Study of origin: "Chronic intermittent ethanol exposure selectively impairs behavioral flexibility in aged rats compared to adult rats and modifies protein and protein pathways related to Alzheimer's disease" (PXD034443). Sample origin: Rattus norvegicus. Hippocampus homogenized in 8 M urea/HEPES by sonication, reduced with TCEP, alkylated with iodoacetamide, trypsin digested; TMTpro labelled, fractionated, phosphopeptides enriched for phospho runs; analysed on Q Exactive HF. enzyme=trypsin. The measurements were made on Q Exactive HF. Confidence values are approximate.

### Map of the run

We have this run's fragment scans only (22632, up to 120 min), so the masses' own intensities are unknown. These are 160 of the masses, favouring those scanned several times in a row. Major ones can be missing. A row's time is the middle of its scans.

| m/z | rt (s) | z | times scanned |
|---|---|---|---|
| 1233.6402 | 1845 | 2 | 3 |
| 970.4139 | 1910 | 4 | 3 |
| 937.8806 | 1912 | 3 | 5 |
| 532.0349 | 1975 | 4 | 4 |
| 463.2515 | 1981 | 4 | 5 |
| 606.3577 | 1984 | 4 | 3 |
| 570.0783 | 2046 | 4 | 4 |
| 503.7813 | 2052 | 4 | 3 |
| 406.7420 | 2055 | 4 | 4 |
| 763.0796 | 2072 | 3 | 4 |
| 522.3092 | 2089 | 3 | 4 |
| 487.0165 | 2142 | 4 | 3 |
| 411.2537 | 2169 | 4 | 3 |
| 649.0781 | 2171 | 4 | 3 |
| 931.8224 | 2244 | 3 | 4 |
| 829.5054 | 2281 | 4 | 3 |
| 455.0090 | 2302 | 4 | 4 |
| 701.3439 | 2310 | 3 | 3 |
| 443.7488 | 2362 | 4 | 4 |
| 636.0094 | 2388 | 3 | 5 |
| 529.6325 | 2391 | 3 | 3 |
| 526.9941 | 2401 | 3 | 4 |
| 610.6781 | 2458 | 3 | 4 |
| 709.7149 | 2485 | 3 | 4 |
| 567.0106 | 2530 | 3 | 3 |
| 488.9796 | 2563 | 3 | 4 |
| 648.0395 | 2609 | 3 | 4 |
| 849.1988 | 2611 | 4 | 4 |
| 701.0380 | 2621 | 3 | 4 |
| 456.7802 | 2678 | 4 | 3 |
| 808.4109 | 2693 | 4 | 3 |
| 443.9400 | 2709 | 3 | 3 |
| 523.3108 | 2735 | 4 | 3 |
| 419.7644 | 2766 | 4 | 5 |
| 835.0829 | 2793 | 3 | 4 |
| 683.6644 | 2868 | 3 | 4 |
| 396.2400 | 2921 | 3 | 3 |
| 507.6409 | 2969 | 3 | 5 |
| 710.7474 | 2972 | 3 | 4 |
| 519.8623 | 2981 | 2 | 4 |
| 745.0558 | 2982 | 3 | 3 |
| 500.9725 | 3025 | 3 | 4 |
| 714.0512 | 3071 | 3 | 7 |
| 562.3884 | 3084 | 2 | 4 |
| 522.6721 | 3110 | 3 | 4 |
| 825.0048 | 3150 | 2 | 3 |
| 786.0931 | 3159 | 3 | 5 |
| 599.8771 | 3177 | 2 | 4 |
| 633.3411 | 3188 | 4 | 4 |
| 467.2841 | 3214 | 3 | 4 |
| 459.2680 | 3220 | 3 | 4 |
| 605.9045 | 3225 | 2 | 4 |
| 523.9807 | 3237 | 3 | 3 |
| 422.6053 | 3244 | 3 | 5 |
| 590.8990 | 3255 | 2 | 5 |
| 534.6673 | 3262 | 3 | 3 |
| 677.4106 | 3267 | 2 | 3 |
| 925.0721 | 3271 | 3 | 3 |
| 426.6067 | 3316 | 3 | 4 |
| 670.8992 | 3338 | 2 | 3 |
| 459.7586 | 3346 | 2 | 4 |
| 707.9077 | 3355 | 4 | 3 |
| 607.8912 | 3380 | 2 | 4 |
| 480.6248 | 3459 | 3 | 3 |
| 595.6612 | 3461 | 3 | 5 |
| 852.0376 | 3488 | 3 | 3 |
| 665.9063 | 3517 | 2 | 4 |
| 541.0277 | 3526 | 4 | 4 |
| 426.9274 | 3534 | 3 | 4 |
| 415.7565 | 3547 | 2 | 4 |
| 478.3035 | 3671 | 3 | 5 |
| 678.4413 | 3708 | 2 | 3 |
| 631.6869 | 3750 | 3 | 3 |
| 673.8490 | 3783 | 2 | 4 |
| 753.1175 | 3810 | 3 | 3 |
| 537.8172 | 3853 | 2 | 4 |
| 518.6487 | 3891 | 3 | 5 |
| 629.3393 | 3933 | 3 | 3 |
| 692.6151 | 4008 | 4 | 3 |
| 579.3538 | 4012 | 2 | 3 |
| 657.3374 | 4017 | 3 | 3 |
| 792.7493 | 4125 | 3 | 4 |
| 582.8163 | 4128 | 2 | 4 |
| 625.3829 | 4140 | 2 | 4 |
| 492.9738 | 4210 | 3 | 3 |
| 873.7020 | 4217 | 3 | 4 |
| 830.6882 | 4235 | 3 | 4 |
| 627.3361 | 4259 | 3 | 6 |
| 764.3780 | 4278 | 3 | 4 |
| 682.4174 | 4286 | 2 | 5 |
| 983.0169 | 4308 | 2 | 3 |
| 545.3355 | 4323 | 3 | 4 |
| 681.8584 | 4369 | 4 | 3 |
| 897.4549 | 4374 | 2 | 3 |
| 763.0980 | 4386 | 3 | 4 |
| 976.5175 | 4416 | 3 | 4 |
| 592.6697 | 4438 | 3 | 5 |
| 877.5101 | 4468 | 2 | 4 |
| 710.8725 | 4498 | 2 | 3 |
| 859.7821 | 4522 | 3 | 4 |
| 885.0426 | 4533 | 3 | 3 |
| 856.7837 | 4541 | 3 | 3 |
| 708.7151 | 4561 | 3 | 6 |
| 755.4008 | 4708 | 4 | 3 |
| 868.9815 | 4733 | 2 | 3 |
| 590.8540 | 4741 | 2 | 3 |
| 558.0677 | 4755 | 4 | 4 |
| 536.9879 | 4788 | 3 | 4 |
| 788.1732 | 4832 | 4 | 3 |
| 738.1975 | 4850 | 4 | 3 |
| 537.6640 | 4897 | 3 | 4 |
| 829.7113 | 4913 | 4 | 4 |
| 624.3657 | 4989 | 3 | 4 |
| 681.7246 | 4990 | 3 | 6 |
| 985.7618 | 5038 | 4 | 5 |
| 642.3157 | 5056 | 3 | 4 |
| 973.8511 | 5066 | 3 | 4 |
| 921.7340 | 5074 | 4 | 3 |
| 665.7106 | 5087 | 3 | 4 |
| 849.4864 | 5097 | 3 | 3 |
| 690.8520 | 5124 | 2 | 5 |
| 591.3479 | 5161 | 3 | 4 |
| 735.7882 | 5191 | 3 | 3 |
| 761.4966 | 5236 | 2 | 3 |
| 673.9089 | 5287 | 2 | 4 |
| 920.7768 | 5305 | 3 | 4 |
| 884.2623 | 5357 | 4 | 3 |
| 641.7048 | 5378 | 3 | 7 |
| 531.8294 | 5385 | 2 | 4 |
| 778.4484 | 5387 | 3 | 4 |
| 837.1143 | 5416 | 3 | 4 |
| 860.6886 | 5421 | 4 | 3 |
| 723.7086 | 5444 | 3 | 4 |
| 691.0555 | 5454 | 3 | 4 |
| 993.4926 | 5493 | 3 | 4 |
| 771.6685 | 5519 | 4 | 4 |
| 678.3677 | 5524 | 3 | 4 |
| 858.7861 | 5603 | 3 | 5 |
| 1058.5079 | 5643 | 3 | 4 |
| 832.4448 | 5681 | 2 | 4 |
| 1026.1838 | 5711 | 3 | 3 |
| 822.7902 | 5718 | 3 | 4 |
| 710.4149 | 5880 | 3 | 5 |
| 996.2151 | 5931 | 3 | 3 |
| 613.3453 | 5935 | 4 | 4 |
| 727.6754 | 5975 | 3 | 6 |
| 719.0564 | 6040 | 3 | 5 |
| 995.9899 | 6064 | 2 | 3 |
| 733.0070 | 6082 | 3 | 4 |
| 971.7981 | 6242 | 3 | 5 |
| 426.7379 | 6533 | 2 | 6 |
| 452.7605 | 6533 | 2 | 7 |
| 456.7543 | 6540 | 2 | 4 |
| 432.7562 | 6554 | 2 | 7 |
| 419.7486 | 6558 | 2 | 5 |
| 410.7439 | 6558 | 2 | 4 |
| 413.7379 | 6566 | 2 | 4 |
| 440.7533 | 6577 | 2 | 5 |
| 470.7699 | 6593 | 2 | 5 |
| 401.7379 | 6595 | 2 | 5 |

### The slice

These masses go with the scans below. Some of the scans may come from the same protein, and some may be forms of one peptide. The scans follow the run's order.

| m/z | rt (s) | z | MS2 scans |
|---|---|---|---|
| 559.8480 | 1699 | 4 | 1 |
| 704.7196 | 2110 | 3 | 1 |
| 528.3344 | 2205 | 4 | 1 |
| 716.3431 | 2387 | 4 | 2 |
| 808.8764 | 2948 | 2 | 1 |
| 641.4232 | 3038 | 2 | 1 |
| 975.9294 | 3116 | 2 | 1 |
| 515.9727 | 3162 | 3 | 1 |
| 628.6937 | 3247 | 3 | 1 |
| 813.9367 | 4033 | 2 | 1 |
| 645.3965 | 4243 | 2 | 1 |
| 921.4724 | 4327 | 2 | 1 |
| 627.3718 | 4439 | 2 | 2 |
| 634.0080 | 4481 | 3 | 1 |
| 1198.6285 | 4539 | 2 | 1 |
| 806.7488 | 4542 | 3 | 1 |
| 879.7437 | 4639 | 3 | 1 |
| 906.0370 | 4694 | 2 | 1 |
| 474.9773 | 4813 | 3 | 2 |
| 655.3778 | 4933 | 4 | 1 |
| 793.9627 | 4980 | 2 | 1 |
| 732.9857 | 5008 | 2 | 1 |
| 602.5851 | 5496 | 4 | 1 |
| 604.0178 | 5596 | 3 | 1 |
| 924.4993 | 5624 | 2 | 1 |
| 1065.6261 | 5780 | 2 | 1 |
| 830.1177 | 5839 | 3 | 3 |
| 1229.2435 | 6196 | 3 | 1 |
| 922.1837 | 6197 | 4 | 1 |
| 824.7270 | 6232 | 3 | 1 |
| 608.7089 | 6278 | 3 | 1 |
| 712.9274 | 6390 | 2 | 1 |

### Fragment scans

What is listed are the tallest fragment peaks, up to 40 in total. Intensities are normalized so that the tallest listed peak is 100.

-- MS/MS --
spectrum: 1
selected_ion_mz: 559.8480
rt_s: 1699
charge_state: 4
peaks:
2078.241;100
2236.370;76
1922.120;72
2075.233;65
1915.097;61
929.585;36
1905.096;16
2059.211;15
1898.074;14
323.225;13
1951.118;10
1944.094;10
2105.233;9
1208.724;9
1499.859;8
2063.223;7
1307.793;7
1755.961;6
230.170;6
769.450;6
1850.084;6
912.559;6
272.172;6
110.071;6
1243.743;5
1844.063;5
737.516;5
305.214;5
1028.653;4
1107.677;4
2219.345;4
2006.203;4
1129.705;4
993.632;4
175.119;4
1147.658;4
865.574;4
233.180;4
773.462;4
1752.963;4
Labelled peaks: y1 (175.119), y2 (272.172), y5 (929.585), y6 (1028.653), y7 (1129.705), y8 (1243.743), y10 (1499.859), b1 (737.516), b2 (865.574), b3 (993.632), b4 (1107.677), b5 (1208.724), b6 (1307.793), y5-NH3 (912.559), parent (2236.370), tag ion (305.214)
Candidate: (tmtpro)-K(tmtpro)QQNTVPQK(tmtpro)PR 0.99

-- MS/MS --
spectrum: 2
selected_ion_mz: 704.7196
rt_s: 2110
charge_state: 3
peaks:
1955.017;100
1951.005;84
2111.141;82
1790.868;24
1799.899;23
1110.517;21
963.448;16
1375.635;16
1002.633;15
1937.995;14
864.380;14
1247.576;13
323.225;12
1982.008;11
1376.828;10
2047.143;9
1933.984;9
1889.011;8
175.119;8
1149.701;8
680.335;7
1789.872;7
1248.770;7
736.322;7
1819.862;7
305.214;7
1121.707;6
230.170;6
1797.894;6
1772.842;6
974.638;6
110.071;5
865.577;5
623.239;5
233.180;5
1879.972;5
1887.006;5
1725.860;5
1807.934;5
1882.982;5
Labelled peaks: y1 (175.119), y4 (623.239), y5 (736.322), y6 (864.380), y7 (963.448), y8 (1110.517), y9 (1247.576), y11 (1375.635), b3 (865.577), b4 (1002.633), b5 (1149.701), b6 (1248.770), b7 (1376.828), a4 (974.638), a5 (1121.707), immonium H (110.071), tag ion (305.214)
Candidate: (tmtpro)-K(tmtpro)GAHFVQLC(cam)C(cam)QR 0.99

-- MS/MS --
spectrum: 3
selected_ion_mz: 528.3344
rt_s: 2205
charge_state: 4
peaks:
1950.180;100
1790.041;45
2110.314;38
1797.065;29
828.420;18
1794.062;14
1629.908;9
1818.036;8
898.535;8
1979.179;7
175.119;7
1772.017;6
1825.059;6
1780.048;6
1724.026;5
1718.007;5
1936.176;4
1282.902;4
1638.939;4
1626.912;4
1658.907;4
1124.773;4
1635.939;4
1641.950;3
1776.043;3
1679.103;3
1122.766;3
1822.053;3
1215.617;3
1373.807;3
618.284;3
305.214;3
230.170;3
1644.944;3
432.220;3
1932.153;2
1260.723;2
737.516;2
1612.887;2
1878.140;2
Labelled peaks: y1 (175.119), y3 (432.220), y5 (618.284), y7 (828.420), y8 (1260.723), y9 (1373.807), b1 (737.516), b3 (1282.902), b7 (1679.103), parent (2110.314), tag ion (305.214)
Candidate: (tmtpro)-K(tmtpro)LK(tmtpro)PLGEQER 0.90

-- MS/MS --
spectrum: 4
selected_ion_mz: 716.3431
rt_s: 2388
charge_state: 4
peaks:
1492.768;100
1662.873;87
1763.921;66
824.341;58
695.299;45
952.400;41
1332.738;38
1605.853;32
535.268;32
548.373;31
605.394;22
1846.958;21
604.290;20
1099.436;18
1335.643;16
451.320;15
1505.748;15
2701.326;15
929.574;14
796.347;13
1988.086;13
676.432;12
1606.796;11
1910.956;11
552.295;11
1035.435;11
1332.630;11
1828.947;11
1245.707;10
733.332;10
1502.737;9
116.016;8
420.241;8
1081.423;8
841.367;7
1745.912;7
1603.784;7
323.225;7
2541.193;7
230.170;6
Labelled peaks: y1 (451.320), y2 (548.373), y3 (605.394), y4 (676.432), y7 (929.574), y9 (1245.707), y10 (1332.738), y11 (1492.768), y12 (1605.853), y13 (1662.873), y14 (1763.921), y15 (1910.956), b1 (420.241), b2 (535.268), b3 (695.299), b4 (824.341), b5 (952.400), b6 (1099.436), y14-H2O (1745.912), y15-CH4SO (1846.958), b6-H2O (1081.423), b15-H2O++ (1035.435), a4 (796.347)
Candidate: (tmtpro)-DDC(cam)EQM(ox)TGLC(cam)SC(cam)RPGVAGPK(tmtpro) 0.99

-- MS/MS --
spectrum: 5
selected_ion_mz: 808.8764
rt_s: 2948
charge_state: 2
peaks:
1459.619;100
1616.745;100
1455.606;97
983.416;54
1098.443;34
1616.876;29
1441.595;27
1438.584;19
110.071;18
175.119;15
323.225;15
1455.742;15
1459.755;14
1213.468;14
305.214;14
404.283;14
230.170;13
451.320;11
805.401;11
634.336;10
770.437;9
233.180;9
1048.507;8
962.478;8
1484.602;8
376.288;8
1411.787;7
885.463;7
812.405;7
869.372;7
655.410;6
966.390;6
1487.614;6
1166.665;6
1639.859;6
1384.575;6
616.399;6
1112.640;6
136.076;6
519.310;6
Labelled peaks: y1 (175.119), y7 (869.372), y8 (983.416), y9 (1098.443), y10 (1213.468), b1 (404.283), b2 (519.310), b3 (634.336), b5 (805.401), b7 (1048.507), y8-NH3 (966.390), a1 (376.288), parent (1616.745), immonium Y (136.076), tag ion (305.214)
Candidate: (tmtpro)-VDDNGWGC(cam)AYR 0.99

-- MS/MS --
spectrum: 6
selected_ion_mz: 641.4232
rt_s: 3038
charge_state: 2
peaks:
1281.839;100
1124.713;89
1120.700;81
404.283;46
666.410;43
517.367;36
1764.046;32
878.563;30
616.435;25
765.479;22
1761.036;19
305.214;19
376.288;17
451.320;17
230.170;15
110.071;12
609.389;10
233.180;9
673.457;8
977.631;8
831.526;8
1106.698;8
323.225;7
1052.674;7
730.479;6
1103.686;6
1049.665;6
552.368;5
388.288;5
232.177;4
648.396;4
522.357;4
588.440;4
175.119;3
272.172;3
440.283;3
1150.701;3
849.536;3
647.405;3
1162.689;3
Labelled peaks: y1 (451.320), y2 (552.368), y3 (609.389), y4 (666.410), y5 (765.479), y6 (878.563), b1 (404.283), b2 (517.367), b3 (616.435), b4 (673.457), b5 (730.479), b6 (831.526), y4-H2O (648.396), a1 (376.288), a3 (588.440), parent (1281.839), tag ion (305.214)
Candidate: (tmtpro)-VLVGGTK(tmtpro) 0.99

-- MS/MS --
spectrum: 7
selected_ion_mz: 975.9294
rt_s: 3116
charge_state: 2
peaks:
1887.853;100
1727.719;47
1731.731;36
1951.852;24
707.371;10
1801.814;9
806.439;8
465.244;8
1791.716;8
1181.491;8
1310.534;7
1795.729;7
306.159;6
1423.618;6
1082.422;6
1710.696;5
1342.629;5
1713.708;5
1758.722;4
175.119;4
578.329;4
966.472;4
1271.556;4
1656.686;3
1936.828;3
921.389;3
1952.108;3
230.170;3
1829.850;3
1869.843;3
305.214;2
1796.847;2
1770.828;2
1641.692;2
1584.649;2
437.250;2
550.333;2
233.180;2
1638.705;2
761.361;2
Labelled peaks: y1 (175.119), y2 (306.159), b1 (465.244), b2 (578.329), b3 (707.371), b4 (806.439), b5 (966.472), y7-CH4SO (761.361), y8-CH4SO (921.389), b12-H2O (1758.722), a1 (437.250), a2 (550.333), tag ion (305.214)
Candidate: (tmtpro)-C(cam)IEVC(cam)C(cam)GSVM(ox)EMR 0.85

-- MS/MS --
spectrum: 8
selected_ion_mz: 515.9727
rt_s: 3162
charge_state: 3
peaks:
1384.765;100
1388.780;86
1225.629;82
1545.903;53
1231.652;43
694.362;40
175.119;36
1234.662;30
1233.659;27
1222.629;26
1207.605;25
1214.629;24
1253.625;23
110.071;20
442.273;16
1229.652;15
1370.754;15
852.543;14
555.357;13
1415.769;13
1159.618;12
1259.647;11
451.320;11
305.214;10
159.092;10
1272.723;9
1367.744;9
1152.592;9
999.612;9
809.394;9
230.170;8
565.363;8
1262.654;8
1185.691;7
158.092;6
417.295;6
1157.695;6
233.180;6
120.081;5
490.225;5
Labelled peaks: y1 (175.119), y5 (694.362), y6 (809.394), b2 (852.543), b3 (999.612), b4 (1185.691), b5 (1272.723), y1-NH3 (158.092), a4 (1157.695), parent (1545.903), immonium F (120.081), immonium W (159.092), tag ion (305.214)
Candidate: (tmtpro)-K(tmtpro)DFWSVR 0.99

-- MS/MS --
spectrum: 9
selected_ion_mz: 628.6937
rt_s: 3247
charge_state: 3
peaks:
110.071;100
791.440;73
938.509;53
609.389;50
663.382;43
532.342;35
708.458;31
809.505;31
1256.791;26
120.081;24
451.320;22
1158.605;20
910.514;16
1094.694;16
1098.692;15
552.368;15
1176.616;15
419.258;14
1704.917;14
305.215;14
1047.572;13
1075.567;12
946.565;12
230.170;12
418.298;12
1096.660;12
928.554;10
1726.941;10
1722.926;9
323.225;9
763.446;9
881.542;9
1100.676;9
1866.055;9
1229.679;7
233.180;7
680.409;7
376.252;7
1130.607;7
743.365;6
Labelled peaks: y1 (451.320), y2 (552.368), y3 (609.389), y4 (708.458), y5 (809.505), y6 (946.565), b1 (419.258), b2 (532.342), b3 (663.382), b4 (791.440), b5 (938.509), b6 (1075.567), b7 (1176.616), y6-H2O (928.554), b7-H2O (1158.605), a4 (763.446), a5 (910.514), a6 (1047.572), immonium H (110.071), immonium F (120.081), tag ion (305.215)
Candidate: (tmtpro)-NLMQFHTVGTK(tmtpro) 0.99

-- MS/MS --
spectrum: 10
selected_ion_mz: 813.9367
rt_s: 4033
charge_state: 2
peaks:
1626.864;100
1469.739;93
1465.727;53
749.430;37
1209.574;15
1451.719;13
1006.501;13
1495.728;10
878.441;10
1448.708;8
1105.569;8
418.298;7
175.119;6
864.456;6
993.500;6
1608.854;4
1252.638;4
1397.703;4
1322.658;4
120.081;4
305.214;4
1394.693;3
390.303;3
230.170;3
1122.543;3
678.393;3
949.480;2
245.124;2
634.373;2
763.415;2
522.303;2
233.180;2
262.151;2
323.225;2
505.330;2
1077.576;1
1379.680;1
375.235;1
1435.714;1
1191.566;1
Labelled peaks: y1 (175.119), y2 (262.151), y3 (375.235), y4 (522.303), y6 (678.393), y7 (749.430), y8 (864.456), y9 (993.500), y10 (1122.543), y11 (1209.574), b1 (418.298), b2 (505.330), b3 (634.373), b4 (763.415), b5 (878.441), b6 (949.480), b7 (1006.501), b8 (1105.569), b9 (1252.638), y2-NH3 (245.124), y11-H2O (1191.566), a1 (390.303), a8 (1077.576), parent (1626.864), immonium F (120.081), tag ion (305.214)
Candidate: (tmtpro)-LSEEDAGVFISR 0.99

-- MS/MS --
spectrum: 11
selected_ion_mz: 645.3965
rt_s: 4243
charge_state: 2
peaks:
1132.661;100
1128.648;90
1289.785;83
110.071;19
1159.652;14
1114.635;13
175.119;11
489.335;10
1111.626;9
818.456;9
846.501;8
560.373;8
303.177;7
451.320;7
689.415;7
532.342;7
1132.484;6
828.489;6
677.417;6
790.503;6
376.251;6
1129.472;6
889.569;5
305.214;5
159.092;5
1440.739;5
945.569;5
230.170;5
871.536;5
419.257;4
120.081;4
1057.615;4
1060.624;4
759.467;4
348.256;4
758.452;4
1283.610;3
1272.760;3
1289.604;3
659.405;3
Labelled peaks: y1 (175.119), y7 (758.452), y8 (871.536), b1 (419.257), b2 (532.342), b4 (759.467), b5 (846.501), b6 (945.569), b5-H2O (828.489), parent (1289.785), tag ion (305.214)
Candidate: (tmtpro)-NLLNSVIGR 0.90

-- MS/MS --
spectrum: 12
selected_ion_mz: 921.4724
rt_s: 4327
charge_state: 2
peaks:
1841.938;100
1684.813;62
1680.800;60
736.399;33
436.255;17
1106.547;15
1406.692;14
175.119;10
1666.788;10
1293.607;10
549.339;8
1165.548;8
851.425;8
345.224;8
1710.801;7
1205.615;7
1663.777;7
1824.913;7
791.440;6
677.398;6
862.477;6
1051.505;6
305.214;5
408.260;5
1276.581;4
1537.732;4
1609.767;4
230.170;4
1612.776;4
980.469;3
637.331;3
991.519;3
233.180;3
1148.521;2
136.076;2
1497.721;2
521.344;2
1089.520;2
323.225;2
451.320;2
Labelled peaks: y1 (175.119), y3 (345.224), y5 (637.331), y6 (736.399), y7 (851.425), y8 (980.469), y9 (1051.505), y10 (1165.548), y11 (1293.607), y12 (1406.692), b1 (436.255), b2 (549.339), b3 (677.398), b4 (791.440), b5 (862.477), b6 (991.519), b7 (1106.547), b8 (1205.615), b10 (1497.721), y10-NH3 (1148.521), y11-NH3 (1276.581), b7-NH3 (1089.520), a1 (408.260), a2 (521.344), parent (1841.938), immonium Y (136.076), tag ion (305.214)
Candidate: (tmtpro)-MIQNAEDVYEAVR 0.99

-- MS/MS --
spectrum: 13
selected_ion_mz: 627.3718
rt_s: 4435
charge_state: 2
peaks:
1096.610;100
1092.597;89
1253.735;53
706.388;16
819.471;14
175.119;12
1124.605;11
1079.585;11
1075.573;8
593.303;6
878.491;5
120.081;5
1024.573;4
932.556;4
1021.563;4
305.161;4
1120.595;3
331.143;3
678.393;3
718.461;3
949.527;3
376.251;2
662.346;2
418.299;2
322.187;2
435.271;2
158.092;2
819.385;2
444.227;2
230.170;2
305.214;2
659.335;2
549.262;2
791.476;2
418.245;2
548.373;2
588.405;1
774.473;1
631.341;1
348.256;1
Labelled peaks: y1 (175.119), y2 (322.187), y3 (435.271), y6 (718.461), y7 (878.491), b1 (376.251), b3 (593.303), b4 (706.388), b5 (819.471), b6 (932.556), y1-NH3 (158.092), y2-NH3 (305.161), y3-NH3 (418.245), a1 (348.256), a4 (678.393), a5 (791.476), parent (1253.735), int(C(cam)GL) (331.143), int(C(cam)GLI) (444.227), immonium F (120.081), tag ion (305.214)
Candidate: (tmtpro)-AC(cam)GLIIFR 0.99

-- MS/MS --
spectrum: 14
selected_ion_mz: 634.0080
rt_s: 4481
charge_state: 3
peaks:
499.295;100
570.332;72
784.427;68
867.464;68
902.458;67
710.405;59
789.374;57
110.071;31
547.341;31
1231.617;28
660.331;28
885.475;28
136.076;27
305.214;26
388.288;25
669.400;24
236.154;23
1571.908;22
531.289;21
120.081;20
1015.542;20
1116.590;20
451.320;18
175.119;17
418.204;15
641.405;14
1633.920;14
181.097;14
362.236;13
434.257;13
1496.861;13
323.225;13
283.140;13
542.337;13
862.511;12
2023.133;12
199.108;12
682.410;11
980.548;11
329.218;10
Labelled peaks: y1 (175.119), y3++ (181.097), y4 (418.204), y5 (531.289), y6 (660.331), y7 (789.374), y8 (902.458), y9 (1015.542), y10 (1116.590), y11 (1231.617), b1 (362.236), b2 (499.295), b3 (570.332), b4 (669.400), b5 (784.427), b6 (885.475), b6-H2O (867.464), b7-H2O (980.548), a3 (542.337), a4 (641.405), immonium H (110.071), tag ion (305.214)
Candidate: (tmtpro)-GHAVDTLLEELGGER 0.99

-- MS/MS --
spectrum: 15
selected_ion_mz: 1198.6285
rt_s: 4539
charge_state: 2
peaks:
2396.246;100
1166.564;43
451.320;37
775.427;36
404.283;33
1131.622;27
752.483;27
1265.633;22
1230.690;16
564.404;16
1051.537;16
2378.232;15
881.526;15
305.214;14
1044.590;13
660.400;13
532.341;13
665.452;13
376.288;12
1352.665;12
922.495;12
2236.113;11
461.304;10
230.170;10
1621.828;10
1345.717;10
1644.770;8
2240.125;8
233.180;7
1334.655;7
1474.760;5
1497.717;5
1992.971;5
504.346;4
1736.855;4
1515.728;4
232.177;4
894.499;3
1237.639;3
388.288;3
Labelled peaks: y1 (451.320), y2 (564.404), y3 (665.452), y4 (752.483), y5 (881.526), y6 (1044.590), y7 (1131.622), y8 (1230.690), y9 (1345.717), y10 (1474.760), y11 (1621.828), y12 (1736.855), y15 (1992.971), b1 (404.283), b2 (461.304), b3 (532.341), b4 (660.400), b5 (775.427), b6 (922.495), b7 (1051.537), b8 (1166.564), b9 (1265.633), b10 (1352.665), b11 (1515.728), b12 (1644.770), b10-H2O (1334.655), b11-H2O (1497.717), a1 (376.288), a3 (504.346), a6 (894.499), a9 (1237.639), parent (2396.246), tag ion (305.214)
Candidate: (tmtpro)-VGAQDFEDVSYESTLK(tmtpro) 0.99

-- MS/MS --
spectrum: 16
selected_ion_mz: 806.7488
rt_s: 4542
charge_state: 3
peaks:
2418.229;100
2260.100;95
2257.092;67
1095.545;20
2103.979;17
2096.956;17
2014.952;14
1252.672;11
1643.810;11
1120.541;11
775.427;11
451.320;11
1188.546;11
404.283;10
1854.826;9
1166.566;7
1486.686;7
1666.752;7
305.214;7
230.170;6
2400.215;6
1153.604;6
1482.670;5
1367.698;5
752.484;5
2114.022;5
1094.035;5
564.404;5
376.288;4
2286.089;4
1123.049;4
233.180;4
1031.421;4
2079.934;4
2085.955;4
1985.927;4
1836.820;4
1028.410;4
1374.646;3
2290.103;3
Labelled peaks: no ion series assigned
Candidate: not identified

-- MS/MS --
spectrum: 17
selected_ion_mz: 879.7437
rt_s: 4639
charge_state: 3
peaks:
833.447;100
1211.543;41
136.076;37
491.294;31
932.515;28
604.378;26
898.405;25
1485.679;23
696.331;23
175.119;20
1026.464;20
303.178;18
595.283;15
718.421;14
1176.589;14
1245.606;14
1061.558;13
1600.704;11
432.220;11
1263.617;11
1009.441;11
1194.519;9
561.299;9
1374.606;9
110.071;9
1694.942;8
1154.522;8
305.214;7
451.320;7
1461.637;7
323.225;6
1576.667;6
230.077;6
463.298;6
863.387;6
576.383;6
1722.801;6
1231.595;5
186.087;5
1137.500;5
Labelled peaks: y1 (175.119), y2 (303.178), y3 (432.220), y4 (595.283), y5 (696.331), y6 (898.405), y7 (1026.464), y8 (1154.522), y9 (1211.543), y10 (1374.606), y11 (1461.637), y12 (1576.667), b1 (491.294), b2 (604.378), b3 (718.421), b4 (833.447), b5 (932.515), b6 (1061.558), b7 (1176.589), b8 (1263.617), y7-NH3 (1009.441), y8-NH3 (1137.500), y9-NH3 (1194.519), b8-H2O (1245.606), b12-NH3 (1722.801), a1 (463.298), a2 (576.383), int(GQ) (186.087), int(ND) (230.077), immonium Y (136.076), tag ion (305.214)
Candidate: (tmtpro)-WINDVEDSYGQQW(ox)TYEQR 0.90

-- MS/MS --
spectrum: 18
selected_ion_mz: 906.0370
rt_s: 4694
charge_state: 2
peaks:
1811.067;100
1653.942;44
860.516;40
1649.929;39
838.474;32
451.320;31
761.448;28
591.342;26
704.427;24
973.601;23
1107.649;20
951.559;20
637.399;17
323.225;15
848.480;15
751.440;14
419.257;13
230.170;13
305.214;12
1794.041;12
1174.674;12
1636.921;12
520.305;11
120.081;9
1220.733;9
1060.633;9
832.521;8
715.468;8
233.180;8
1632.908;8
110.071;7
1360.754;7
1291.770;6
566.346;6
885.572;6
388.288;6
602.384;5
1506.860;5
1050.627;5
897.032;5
Labelled peaks: y1 (451.320), y2 (637.399), y3 (751.440), y4 (838.474), y5 (951.559), y6 (1050.627), y7 (1107.649), y8 (1220.733), y9 (1291.770), b1 (419.257), b2 (520.305), b3 (591.342), b4 (704.427), b5 (761.448), b6 (860.516), b7 (973.601), b8 (1060.633), b9 (1174.674), b10 (1360.754), a6 (832.521), parent-H2O++ (897.032), parent (1811.067), tag ion (305.214)
Candidate: (tmtpro)-NTALGVISNWK(tmtpro) 0.99

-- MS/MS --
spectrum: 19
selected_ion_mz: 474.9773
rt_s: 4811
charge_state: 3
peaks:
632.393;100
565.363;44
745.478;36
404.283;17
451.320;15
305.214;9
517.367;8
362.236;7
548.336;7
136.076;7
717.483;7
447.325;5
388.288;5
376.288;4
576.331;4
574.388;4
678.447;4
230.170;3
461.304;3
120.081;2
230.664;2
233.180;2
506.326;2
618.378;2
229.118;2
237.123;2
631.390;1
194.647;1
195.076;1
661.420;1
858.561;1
Labelled peaks: y1 (451.320), y2 (565.363), y3 (678.447), b1 (404.283), b2 (517.367), b3 (632.393), b4 (745.478), b5 (858.561), y2-NH3 (548.336), y3-NH3 (661.420), a1 (376.288), a4 (717.483), int(ID) (229.118), tag ion (305.214)
Candidate: (tmtpro)-VIDIINK(tmtpro) 0.70 / (tmtpro)-VLDLINK(tmtpro) 0.25
The sequence fits with Ile and with Leu.

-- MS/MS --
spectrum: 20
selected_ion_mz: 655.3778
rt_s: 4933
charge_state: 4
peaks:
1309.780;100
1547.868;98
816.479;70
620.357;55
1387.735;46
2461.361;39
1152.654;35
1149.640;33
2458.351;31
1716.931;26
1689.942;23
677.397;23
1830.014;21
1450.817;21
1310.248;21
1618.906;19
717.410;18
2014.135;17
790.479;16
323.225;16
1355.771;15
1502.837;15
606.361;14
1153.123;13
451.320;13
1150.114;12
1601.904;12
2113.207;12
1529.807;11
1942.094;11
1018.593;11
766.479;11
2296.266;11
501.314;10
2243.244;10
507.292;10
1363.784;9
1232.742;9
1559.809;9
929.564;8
Labelled peaks: y1 (451.320), y7 (1232.742), y8 (1363.784), y9 (1450.817), y10 (1547.868), y11 (1618.906), y12 (1689.942), b3 (620.357), b4 (717.410), b5 (816.479), b6 (929.564)
Candidate: (tmtpro)-DSLPVIAAPSMWTRPQIK(tmtpro) 0.99

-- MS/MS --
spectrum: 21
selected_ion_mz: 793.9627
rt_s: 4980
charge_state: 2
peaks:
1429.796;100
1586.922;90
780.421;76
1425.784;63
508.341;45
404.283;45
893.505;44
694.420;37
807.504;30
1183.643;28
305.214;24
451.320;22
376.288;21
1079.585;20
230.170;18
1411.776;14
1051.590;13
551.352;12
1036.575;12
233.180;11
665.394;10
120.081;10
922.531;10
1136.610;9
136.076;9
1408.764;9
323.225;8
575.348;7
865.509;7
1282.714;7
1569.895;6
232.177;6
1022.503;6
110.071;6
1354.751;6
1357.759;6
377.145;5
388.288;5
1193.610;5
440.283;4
Labelled peaks: y1 (451.320), y2 (508.341), y3 (694.420), y4 (807.504), y5 (922.531), y6 (1036.575), y7 (1183.643), b1 (404.283), b2 (551.352), b3 (665.394), b4 (780.421), b5 (893.505), b6 (1079.585), b7 (1136.610), a1 (376.288), a5 (865.509), a6 (1051.590), parent (1586.922), int(FND) (377.145), immonium F (120.081), tag ion (305.214)
Candidate: (tmtpro)-VFNDLWGK(tmtpro) 0.99

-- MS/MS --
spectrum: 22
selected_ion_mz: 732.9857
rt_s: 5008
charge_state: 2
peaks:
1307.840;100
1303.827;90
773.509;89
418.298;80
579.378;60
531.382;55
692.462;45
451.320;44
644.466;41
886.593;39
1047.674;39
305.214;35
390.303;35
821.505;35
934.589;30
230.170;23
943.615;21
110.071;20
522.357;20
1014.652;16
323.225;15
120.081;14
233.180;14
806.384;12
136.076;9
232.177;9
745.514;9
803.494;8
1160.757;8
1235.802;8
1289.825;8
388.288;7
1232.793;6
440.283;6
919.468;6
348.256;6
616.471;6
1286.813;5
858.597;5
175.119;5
Labelled peaks: y1 (451.320), y2 (522.357), y3 (579.378), y4 (692.462), y5 (821.505), y6 (934.589), y7 (1047.674), b1 (418.298), b2 (531.382), b3 (644.466), b4 (773.509), b5 (886.593), b6 (943.615), b7 (1014.652), y5-H2O (803.494), a1 (390.303), a3 (616.471), a4 (745.514), a5 (858.597), tag ion (305.214)
Candidate: (tmtpro)-ILLEIGAK(tmtpro) 0.99

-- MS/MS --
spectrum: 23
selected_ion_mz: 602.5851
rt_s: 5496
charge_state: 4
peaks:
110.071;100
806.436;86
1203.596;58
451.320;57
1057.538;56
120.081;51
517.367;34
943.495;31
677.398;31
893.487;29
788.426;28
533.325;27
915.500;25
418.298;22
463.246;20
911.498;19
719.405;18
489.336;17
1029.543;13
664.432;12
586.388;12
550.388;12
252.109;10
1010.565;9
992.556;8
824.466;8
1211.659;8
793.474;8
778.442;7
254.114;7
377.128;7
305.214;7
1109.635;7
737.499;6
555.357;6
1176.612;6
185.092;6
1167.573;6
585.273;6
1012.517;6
Labelled peaks: y1 (451.320), y2 (550.388), y3 (664.432), y4 (793.474), y8 (1211.659), b1 (418.298), b2 (517.367), b3 (677.398), b4 (824.466), b5 (911.498), b6 (1010.565), b7 (1109.635), b5-H2O (893.487), b6-H2O (992.556), immonium F (120.081), tag ion (305.214)
Candidate: (tmtpro)-LVC(cam)FSVVSPSSFENVK(tmtpro) 0.99

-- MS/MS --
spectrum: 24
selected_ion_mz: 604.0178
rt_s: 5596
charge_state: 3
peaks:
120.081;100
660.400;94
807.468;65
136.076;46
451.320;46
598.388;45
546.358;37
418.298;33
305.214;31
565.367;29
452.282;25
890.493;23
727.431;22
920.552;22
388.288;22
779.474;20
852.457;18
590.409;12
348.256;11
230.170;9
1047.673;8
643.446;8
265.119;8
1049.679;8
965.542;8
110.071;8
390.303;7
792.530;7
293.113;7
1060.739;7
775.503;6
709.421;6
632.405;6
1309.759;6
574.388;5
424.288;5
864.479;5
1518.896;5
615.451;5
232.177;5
Labelled peaks: y1 (451.320), y2 (598.388), y3 (727.431), y4 (890.493), b1 (418.298), b2 (546.358), b3 (660.400), b4 (807.468), b5 (920.552), y3-H2O (709.421), a1 (390.303), a3 (632.405), a4 (779.474), int(YE-CO) (265.119), int(YE) (293.113), immonium F (120.081), immonium Y (136.076), tag ion (305.214)
Candidate: (tmtpro)-IQNFLYEFK(tmtpro) 0.99

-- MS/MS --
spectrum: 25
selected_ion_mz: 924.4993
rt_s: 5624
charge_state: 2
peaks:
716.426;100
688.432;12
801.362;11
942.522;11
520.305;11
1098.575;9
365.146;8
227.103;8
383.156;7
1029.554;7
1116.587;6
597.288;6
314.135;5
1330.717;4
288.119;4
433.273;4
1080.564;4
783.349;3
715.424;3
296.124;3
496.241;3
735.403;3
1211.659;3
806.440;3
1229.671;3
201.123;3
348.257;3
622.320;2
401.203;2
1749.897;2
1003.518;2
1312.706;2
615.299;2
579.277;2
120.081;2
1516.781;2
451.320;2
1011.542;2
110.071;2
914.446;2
Labelled peaks: b2 (433.273), b3 (520.305), b5 (716.426), b7 (942.522), b8 (1029.554), b9 (1116.587), b10 (1229.671), b11 (1330.717), b13 (1516.781), y2-H2O (201.123), b8-H2O (1011.542), b9-H2O (1098.575), b10-H2O (1211.659), b11-H2O (1312.706), a5 (688.432), int(PE) (227.103), int(TAD) (288.119), int(PES-H2O) (296.124), int(PES) (314.135), int(LTAD) (401.203), int(PVPESS) (597.288), int(PESSLT) (615.299)
Candidate: (tmtpro)-GASPVPESSLTADLLS 0.99

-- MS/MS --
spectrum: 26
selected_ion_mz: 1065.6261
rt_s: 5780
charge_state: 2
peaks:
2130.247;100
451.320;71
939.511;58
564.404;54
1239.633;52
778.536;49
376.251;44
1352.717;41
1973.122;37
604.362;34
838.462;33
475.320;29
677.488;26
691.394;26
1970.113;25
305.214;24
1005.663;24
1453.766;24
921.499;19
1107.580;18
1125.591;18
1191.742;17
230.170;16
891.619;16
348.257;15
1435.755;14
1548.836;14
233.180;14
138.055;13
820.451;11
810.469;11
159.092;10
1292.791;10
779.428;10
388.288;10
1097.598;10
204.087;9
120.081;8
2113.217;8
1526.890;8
Labelled peaks: y1 (451.320), y2 (564.404), y3 (677.488), y4 (778.536), y5 (891.619), y6 (1005.663), y7 (1191.742), y8 (1292.791), y10 (1526.890), b1 (376.251), b2 (475.320), b3 (604.362), b4 (691.394), b5 (838.462), b6 (939.511), b7 (1125.591), b8 (1239.633), b9 (1352.717), b10 (1453.766), b5-H2O (820.451), b6-H2O (921.499), b7-H2O (1107.580), b10-H2O (1435.755), b11-H2O (1548.836), a1 (348.257), a5 (810.469), a7 (1097.598), parent (2130.247), immonium F (120.081), immonium W (159.092), tag ion (305.214)
Candidate: (tmtpro)-AVESFTWNITILK(tmtpro) 0.99

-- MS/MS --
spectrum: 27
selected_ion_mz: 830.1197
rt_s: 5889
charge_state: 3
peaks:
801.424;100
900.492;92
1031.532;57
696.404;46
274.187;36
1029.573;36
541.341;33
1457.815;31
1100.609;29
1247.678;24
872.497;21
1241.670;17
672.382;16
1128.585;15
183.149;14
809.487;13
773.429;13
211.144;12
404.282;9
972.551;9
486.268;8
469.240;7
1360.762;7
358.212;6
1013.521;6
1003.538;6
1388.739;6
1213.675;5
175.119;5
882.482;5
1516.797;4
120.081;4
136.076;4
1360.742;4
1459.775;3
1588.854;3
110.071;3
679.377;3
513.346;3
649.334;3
Labelled peaks: y1 (175.119), y2 (274.187), y4 (486.268), y6 (696.404), y7 (809.487), y8 (972.551), y9 (1029.573), y10 (1100.609), y11 (1247.678), y12 (1360.762), y13 (1457.815), y14 (1588.854), b1 (404.282), b2 (541.341), b3 (672.382), b4 (801.424), b5 (900.492), b6 (1031.532), b7 (1128.585), b8 (1241.670), b9 (1388.739), b10 (1459.775), b11 (1516.797), y4-NH3 (469.240), y6-NH3 (679.377), b5-H2O (882.482), b6-H2O (1013.521), a2 (513.346), a4 (773.429), a5 (872.497), a6 (1003.538), a8 (1213.675), a9 (1360.742), int(PL-CO) (183.149), int(PL) (211.144), int(PLF) (358.212), int(PLFAGY) (649.334), immonium H (110.071), immonium F (120.081), immonium Y (136.076)
Candidate: (tmtpro)-VHMEVMPLFAGYLPLPDVR 0.99

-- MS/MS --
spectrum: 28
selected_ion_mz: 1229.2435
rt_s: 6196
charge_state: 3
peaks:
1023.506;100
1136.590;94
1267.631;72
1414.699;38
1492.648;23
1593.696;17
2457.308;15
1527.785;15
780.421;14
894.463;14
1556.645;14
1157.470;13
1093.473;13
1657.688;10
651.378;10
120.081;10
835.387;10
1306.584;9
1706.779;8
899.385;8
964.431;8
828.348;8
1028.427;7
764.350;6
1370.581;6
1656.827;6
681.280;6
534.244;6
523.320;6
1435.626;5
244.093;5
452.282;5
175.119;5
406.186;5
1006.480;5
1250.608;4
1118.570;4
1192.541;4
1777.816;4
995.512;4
Labelled peaks: y1 (175.119), y3 (406.186), y4 (534.244), y5 (681.280), y6 (828.348), y7 (899.385), y8 (1028.427), y9 (1157.470), y11 (1370.581), y13 (1556.645), y14 (1657.688), b1 (452.282), b2 (523.320), b3 (651.378), b4 (780.421), b5 (894.463), b6 (1023.506), b7 (1136.590), b8 (1267.631), b9 (1414.699), b10 (1527.785), b11 (1656.827), y6-CH4SO (764.350), y7-CH4SO (835.387), y8-CH4SO (964.431), y9-CH4SO (1093.473), y10-CH4SO (1192.541), y11-CH4SO (1306.584), y12-CH4SO (1435.626), y13-CH4SO (1492.648), y14-CH4SO (1593.696), y15-CH4SO (1706.779), y16-CH4SO (1777.816), b6-NH3 (1006.480), b7-H2O (1118.570), b8-NH3 (1250.608), a6 (995.512), int(EN) (244.093), immonium F (120.081)
Candidate: (tmtpro)-FAQENELMFLETSALTGENVEEAFM(ox)QC(cam)AR 0.99

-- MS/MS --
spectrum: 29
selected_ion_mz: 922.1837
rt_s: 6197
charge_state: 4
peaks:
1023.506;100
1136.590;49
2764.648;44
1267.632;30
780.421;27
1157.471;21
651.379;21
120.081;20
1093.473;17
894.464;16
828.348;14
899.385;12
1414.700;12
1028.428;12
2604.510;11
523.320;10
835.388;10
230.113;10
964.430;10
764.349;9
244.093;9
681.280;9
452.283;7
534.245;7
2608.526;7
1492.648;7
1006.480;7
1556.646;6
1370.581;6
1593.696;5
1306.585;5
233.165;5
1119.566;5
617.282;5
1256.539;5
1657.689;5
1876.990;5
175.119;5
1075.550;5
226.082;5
Same neutral mass as scan 28, at another charge and at about the same time. Recurring here: that scan's y5, y6, y7, y8, y9, y11, y13 and y14.
Labelled peaks: y1 (175.119), y4 (534.245), y5 (681.280), y6 (828.348), y7 (899.385), y8 (1028.428), y9 (1157.471), y10 (1256.539), y11 (1370.581), y13 (1556.646), y14 (1657.689), b1 (452.283), b2 (523.320), b3 (651.379), b4 (780.421), b5 (894.464), b6 (1023.506), b7 (1136.590), b8 (1267.632), b9 (1414.700), y5-CH4SO (617.282), y6-CH4SO (764.349), y7-CH4SO (835.388), y8-CH4SO (964.430), y9-CH4SO (1093.473), y11-CH4SO (1306.585), y13-CH4SO (1492.648), y14-CH4SO (1593.696), b6-NH3 (1006.480), b7-NH3 (1119.566), int(EN-H2O) (226.082), int(EN) (244.093), immonium F (120.081)
Candidate: (tmtpro)-FAQENELMFLETSALTGENVEEAFM(ox)QC(cam)AR 0.99

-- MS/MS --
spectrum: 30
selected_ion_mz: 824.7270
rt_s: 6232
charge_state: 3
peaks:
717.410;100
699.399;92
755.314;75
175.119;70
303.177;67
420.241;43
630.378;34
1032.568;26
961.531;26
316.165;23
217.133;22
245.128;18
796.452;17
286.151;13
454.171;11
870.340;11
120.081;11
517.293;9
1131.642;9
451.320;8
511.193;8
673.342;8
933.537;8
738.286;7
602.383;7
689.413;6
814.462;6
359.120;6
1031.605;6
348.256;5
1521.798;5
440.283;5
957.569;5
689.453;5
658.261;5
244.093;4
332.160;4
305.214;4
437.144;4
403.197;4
Labelled peaks: y1 (175.119), y2 (303.177), y3 (454.171), y4 (511.193), y5 (658.261), y6 (755.314), y7 (870.340), b1 (420.241), b2 (517.293), b3 (630.378), b4 (717.410), b5 (814.462), b6 (961.531), b7 (1032.568), b8 (1131.642), y2-NH3 (286.151), y3-NH3 (437.144), y6-NH3 (738.286), b4-H2O (699.399), b5-H2O (796.452), a3 (602.383), a4 (689.413), a6 (933.537), int(PF-CO) (217.133), int(GGE) (244.093), int(PF) (245.128), int(PFA) (316.165), int(SPF) (332.160), int(GGED) (359.120), int(SPFA) (403.197), immonium F (120.081), tag ion (305.214)
Candidate: (tmtpro)-DPLSPFAVGGEDLDPFGC(triox)QR 0.90

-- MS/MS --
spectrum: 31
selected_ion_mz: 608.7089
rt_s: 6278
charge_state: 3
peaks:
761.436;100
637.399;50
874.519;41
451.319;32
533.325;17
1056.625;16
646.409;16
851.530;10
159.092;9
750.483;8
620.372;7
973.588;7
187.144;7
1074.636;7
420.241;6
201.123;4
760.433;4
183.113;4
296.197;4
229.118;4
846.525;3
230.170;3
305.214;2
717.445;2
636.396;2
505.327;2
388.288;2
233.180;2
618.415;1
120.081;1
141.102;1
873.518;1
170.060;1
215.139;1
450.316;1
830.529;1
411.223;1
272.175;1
Labelled peaks: y1 (451.319), y2 (637.399), y3 (750.483), y4 (851.530), b1 (420.241), b2 (533.325), b3 (646.409), b4 (761.436), b5 (874.519), b6 (973.588), b7 (1074.636), y2-NH3 (620.372), b7-H2O (1056.625), a2 (505.327), a3 (618.415), a5 (846.525), int(VT-H2O) (183.113), int(TL-CO) (187.144), int(VT) (201.123), int(TL) (215.139), int(ID) (229.118), immonium W (159.092), tag ion (305.214)
Candidate: (tmtpro)-DLIDLVTLWK(tmtpro) 0.99

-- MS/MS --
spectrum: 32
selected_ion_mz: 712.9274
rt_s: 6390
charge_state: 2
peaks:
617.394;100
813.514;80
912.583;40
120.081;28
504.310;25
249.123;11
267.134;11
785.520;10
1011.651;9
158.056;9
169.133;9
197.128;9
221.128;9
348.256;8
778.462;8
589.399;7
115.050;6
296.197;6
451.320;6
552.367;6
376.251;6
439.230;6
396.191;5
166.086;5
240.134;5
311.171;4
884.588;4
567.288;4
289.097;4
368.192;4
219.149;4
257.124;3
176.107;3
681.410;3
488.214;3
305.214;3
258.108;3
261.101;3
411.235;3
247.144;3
Labelled peaks: y1 (166.086), y2 (267.134), b1 (376.251), b2 (504.310), b3 (617.394), b5 (813.514), b6 (912.583), b7 (1011.651), y2-H2O (249.123), y3-H2O (396.191), a1 (348.256), a3 (589.399), a5 (785.520), a6 (884.588), int(PV-CO) (169.133), int(PV) (197.128), int(VF-CO) (219.149), int(VF) (247.144), int(PVV) (296.197), immonium F (120.081), tag ion (305.214)
Candidate: (tmtpro)-AQLPVVVFTF 0.99

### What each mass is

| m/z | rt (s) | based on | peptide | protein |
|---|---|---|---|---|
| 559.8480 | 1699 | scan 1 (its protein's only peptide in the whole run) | (tmtpro)-K(tmtpro)QQNTVPQK(tmtpro)PR | Poldip3 (rests on one peptide) |
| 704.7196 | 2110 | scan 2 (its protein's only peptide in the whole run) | (tmtpro)-K(tmtpro)GAHFVQLC(cam)C(cam)QR | Mccc2 (rests on one peptide) |
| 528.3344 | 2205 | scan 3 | (tmtpro)-K(tmtpro)LK(tmtpro)PLGEQER | Thop1 |
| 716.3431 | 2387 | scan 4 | (tmtpro)-DDC(cam)EQM(ox)TGLC(cam)SC(cam)RPGVAGPK(tmtpro) | Agrn |
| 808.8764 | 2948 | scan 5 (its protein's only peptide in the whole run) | (tmtpro)-VDDNGWGC(cam)AYR | Ufsp2 (rests on one peptide) |
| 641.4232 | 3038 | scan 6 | (tmtpro)-VLVGGTK(tmtpro) | Clip2 (or a close relative) |
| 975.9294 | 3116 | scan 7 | (tmtpro)-C(cam)IEVC(cam)C(cam)GSVM(ox)EMR | Atp1a1 |
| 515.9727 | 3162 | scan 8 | (tmtpro)-K(tmtpro)DFWSVR | Agrn |
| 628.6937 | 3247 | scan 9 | (tmtpro)-NLMQFHTVGTK(tmtpro) | Dhx30 |
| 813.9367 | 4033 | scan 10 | (tmtpro)-LSEEDAGVFISR | Nos1 |
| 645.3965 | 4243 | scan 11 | (tmtpro)-NLLNSVIGR | Dhx30 |
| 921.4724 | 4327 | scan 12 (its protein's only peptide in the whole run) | (tmtpro)-MIQNAEDVYEAVR | Htra2 (rests on one peptide) |
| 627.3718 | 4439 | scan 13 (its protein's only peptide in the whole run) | (tmtpro)-AC(cam)GLIIFR | Nudt2 (rests on one peptide) |
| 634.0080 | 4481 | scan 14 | (tmtpro)-GHAVDTLLEELGGER | Nos1 |
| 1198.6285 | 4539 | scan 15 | (tmtpro)-VGAQDFEDVSYESTLK(tmtpro) | Thop1 |
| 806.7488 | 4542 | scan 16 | unlabelled | - |
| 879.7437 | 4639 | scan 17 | (tmtpro)-WINDVEDSYGQQW(ox)TYEQR | Atp1a1 |
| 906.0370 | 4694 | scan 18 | (tmtpro)-NTALGVISNWK(tmtpro) | Nos1 |
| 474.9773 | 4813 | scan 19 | (tmtpro)-VIDIINK(tmtpro) (I or L uncertain) | Plcl2 |
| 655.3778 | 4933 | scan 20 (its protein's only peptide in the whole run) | (tmtpro)-DSLPVIAAPSMWTRPQIK(tmtpro) | Acbd3 (rests on one peptide) |
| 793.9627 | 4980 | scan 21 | (tmtpro)-VFNDLWGK(tmtpro) | Nos1 |
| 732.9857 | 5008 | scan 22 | (tmtpro)-ILLEIGAK(tmtpro) | Plcb3 |
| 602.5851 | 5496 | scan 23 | (tmtpro)-LVC(cam)FSVVSPSSFENVK(tmtpro) | Cdc42 |
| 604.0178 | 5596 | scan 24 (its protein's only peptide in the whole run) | (tmtpro)-IQNFLYEFK(tmtpro) | Cxhxorf38 (rests on one peptide) |
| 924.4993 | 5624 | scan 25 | (tmtpro)-GASPVPESSLTADLLS | Snap91 |
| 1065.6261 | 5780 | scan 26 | (tmtpro)-AVESFTWNITILK(tmtpro) | Plcl2 |
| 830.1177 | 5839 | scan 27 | (tmtpro)-VHMEVMPLFAGYLPLPDVR | Trappc10 |
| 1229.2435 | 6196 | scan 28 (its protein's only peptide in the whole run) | (tmtpro)-FAQENELMFLETSALTGENVEEAFM(ox)QC(cam)AR | Rab4a (rests on one peptide) |
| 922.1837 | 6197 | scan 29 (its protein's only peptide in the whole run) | (tmtpro)-FAQENELMFLETSALTGENVEEAFM(ox)QC(cam)AR | Rab4a (rests on one peptide) |
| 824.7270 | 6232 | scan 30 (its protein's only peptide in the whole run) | (tmtpro)-DPLSPFAVGGEDLDPFGC(triox)QR | Psmf1 (rests on one peptide) |
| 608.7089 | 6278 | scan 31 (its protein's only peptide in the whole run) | (tmtpro)-DLIDLVTLWK(tmtpro) | Fbxo44 (rests on one peptide) |
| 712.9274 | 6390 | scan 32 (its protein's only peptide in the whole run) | (tmtpro)-AQLPVVVFTF | Skic2 (rests on one peptide) |

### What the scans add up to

- Scans 3 and 15: 2 peptides of Thimet oligopeptidase (Thop1, P24155). These scans cover residues 51-66 and 301-310 of its 687 residues.
- Scans 4 and 8: 2 peptides of Agrin (Agrn, P25304). These scans cover residues 752-771 and 1077-1083 of its 1959 residues.
- Scans 7 and 17: 2 peptides of Sodium/potassium-transporting ATPase subunit alpha-1 (Atp1a1, P06685). These scans cover residues 459-471 and 894-911 of its 1023 residues.
- Scans 9 and 11: 2 peptides of ATP-dependent RNA helicase DHX30 (Dhx30, Q5BJS0). These scans cover residues 55-63 and 264-274 of its 1194 residues.
- Scans 10, 14, 18 and 21: 4 peptides of Nitric oxide synthase 1 (Nos1, P29476). These scans cover residues 256-263, 896-910, 1070-1080 and 1372-1383 of its 1429 residues.
- Scans 19 and 26: 2 peptides of Phosphoinositide phospholipase C (Plcl2, F1M324). These scans cover residues 500-506 and 1057-1069 of its 1128 residues.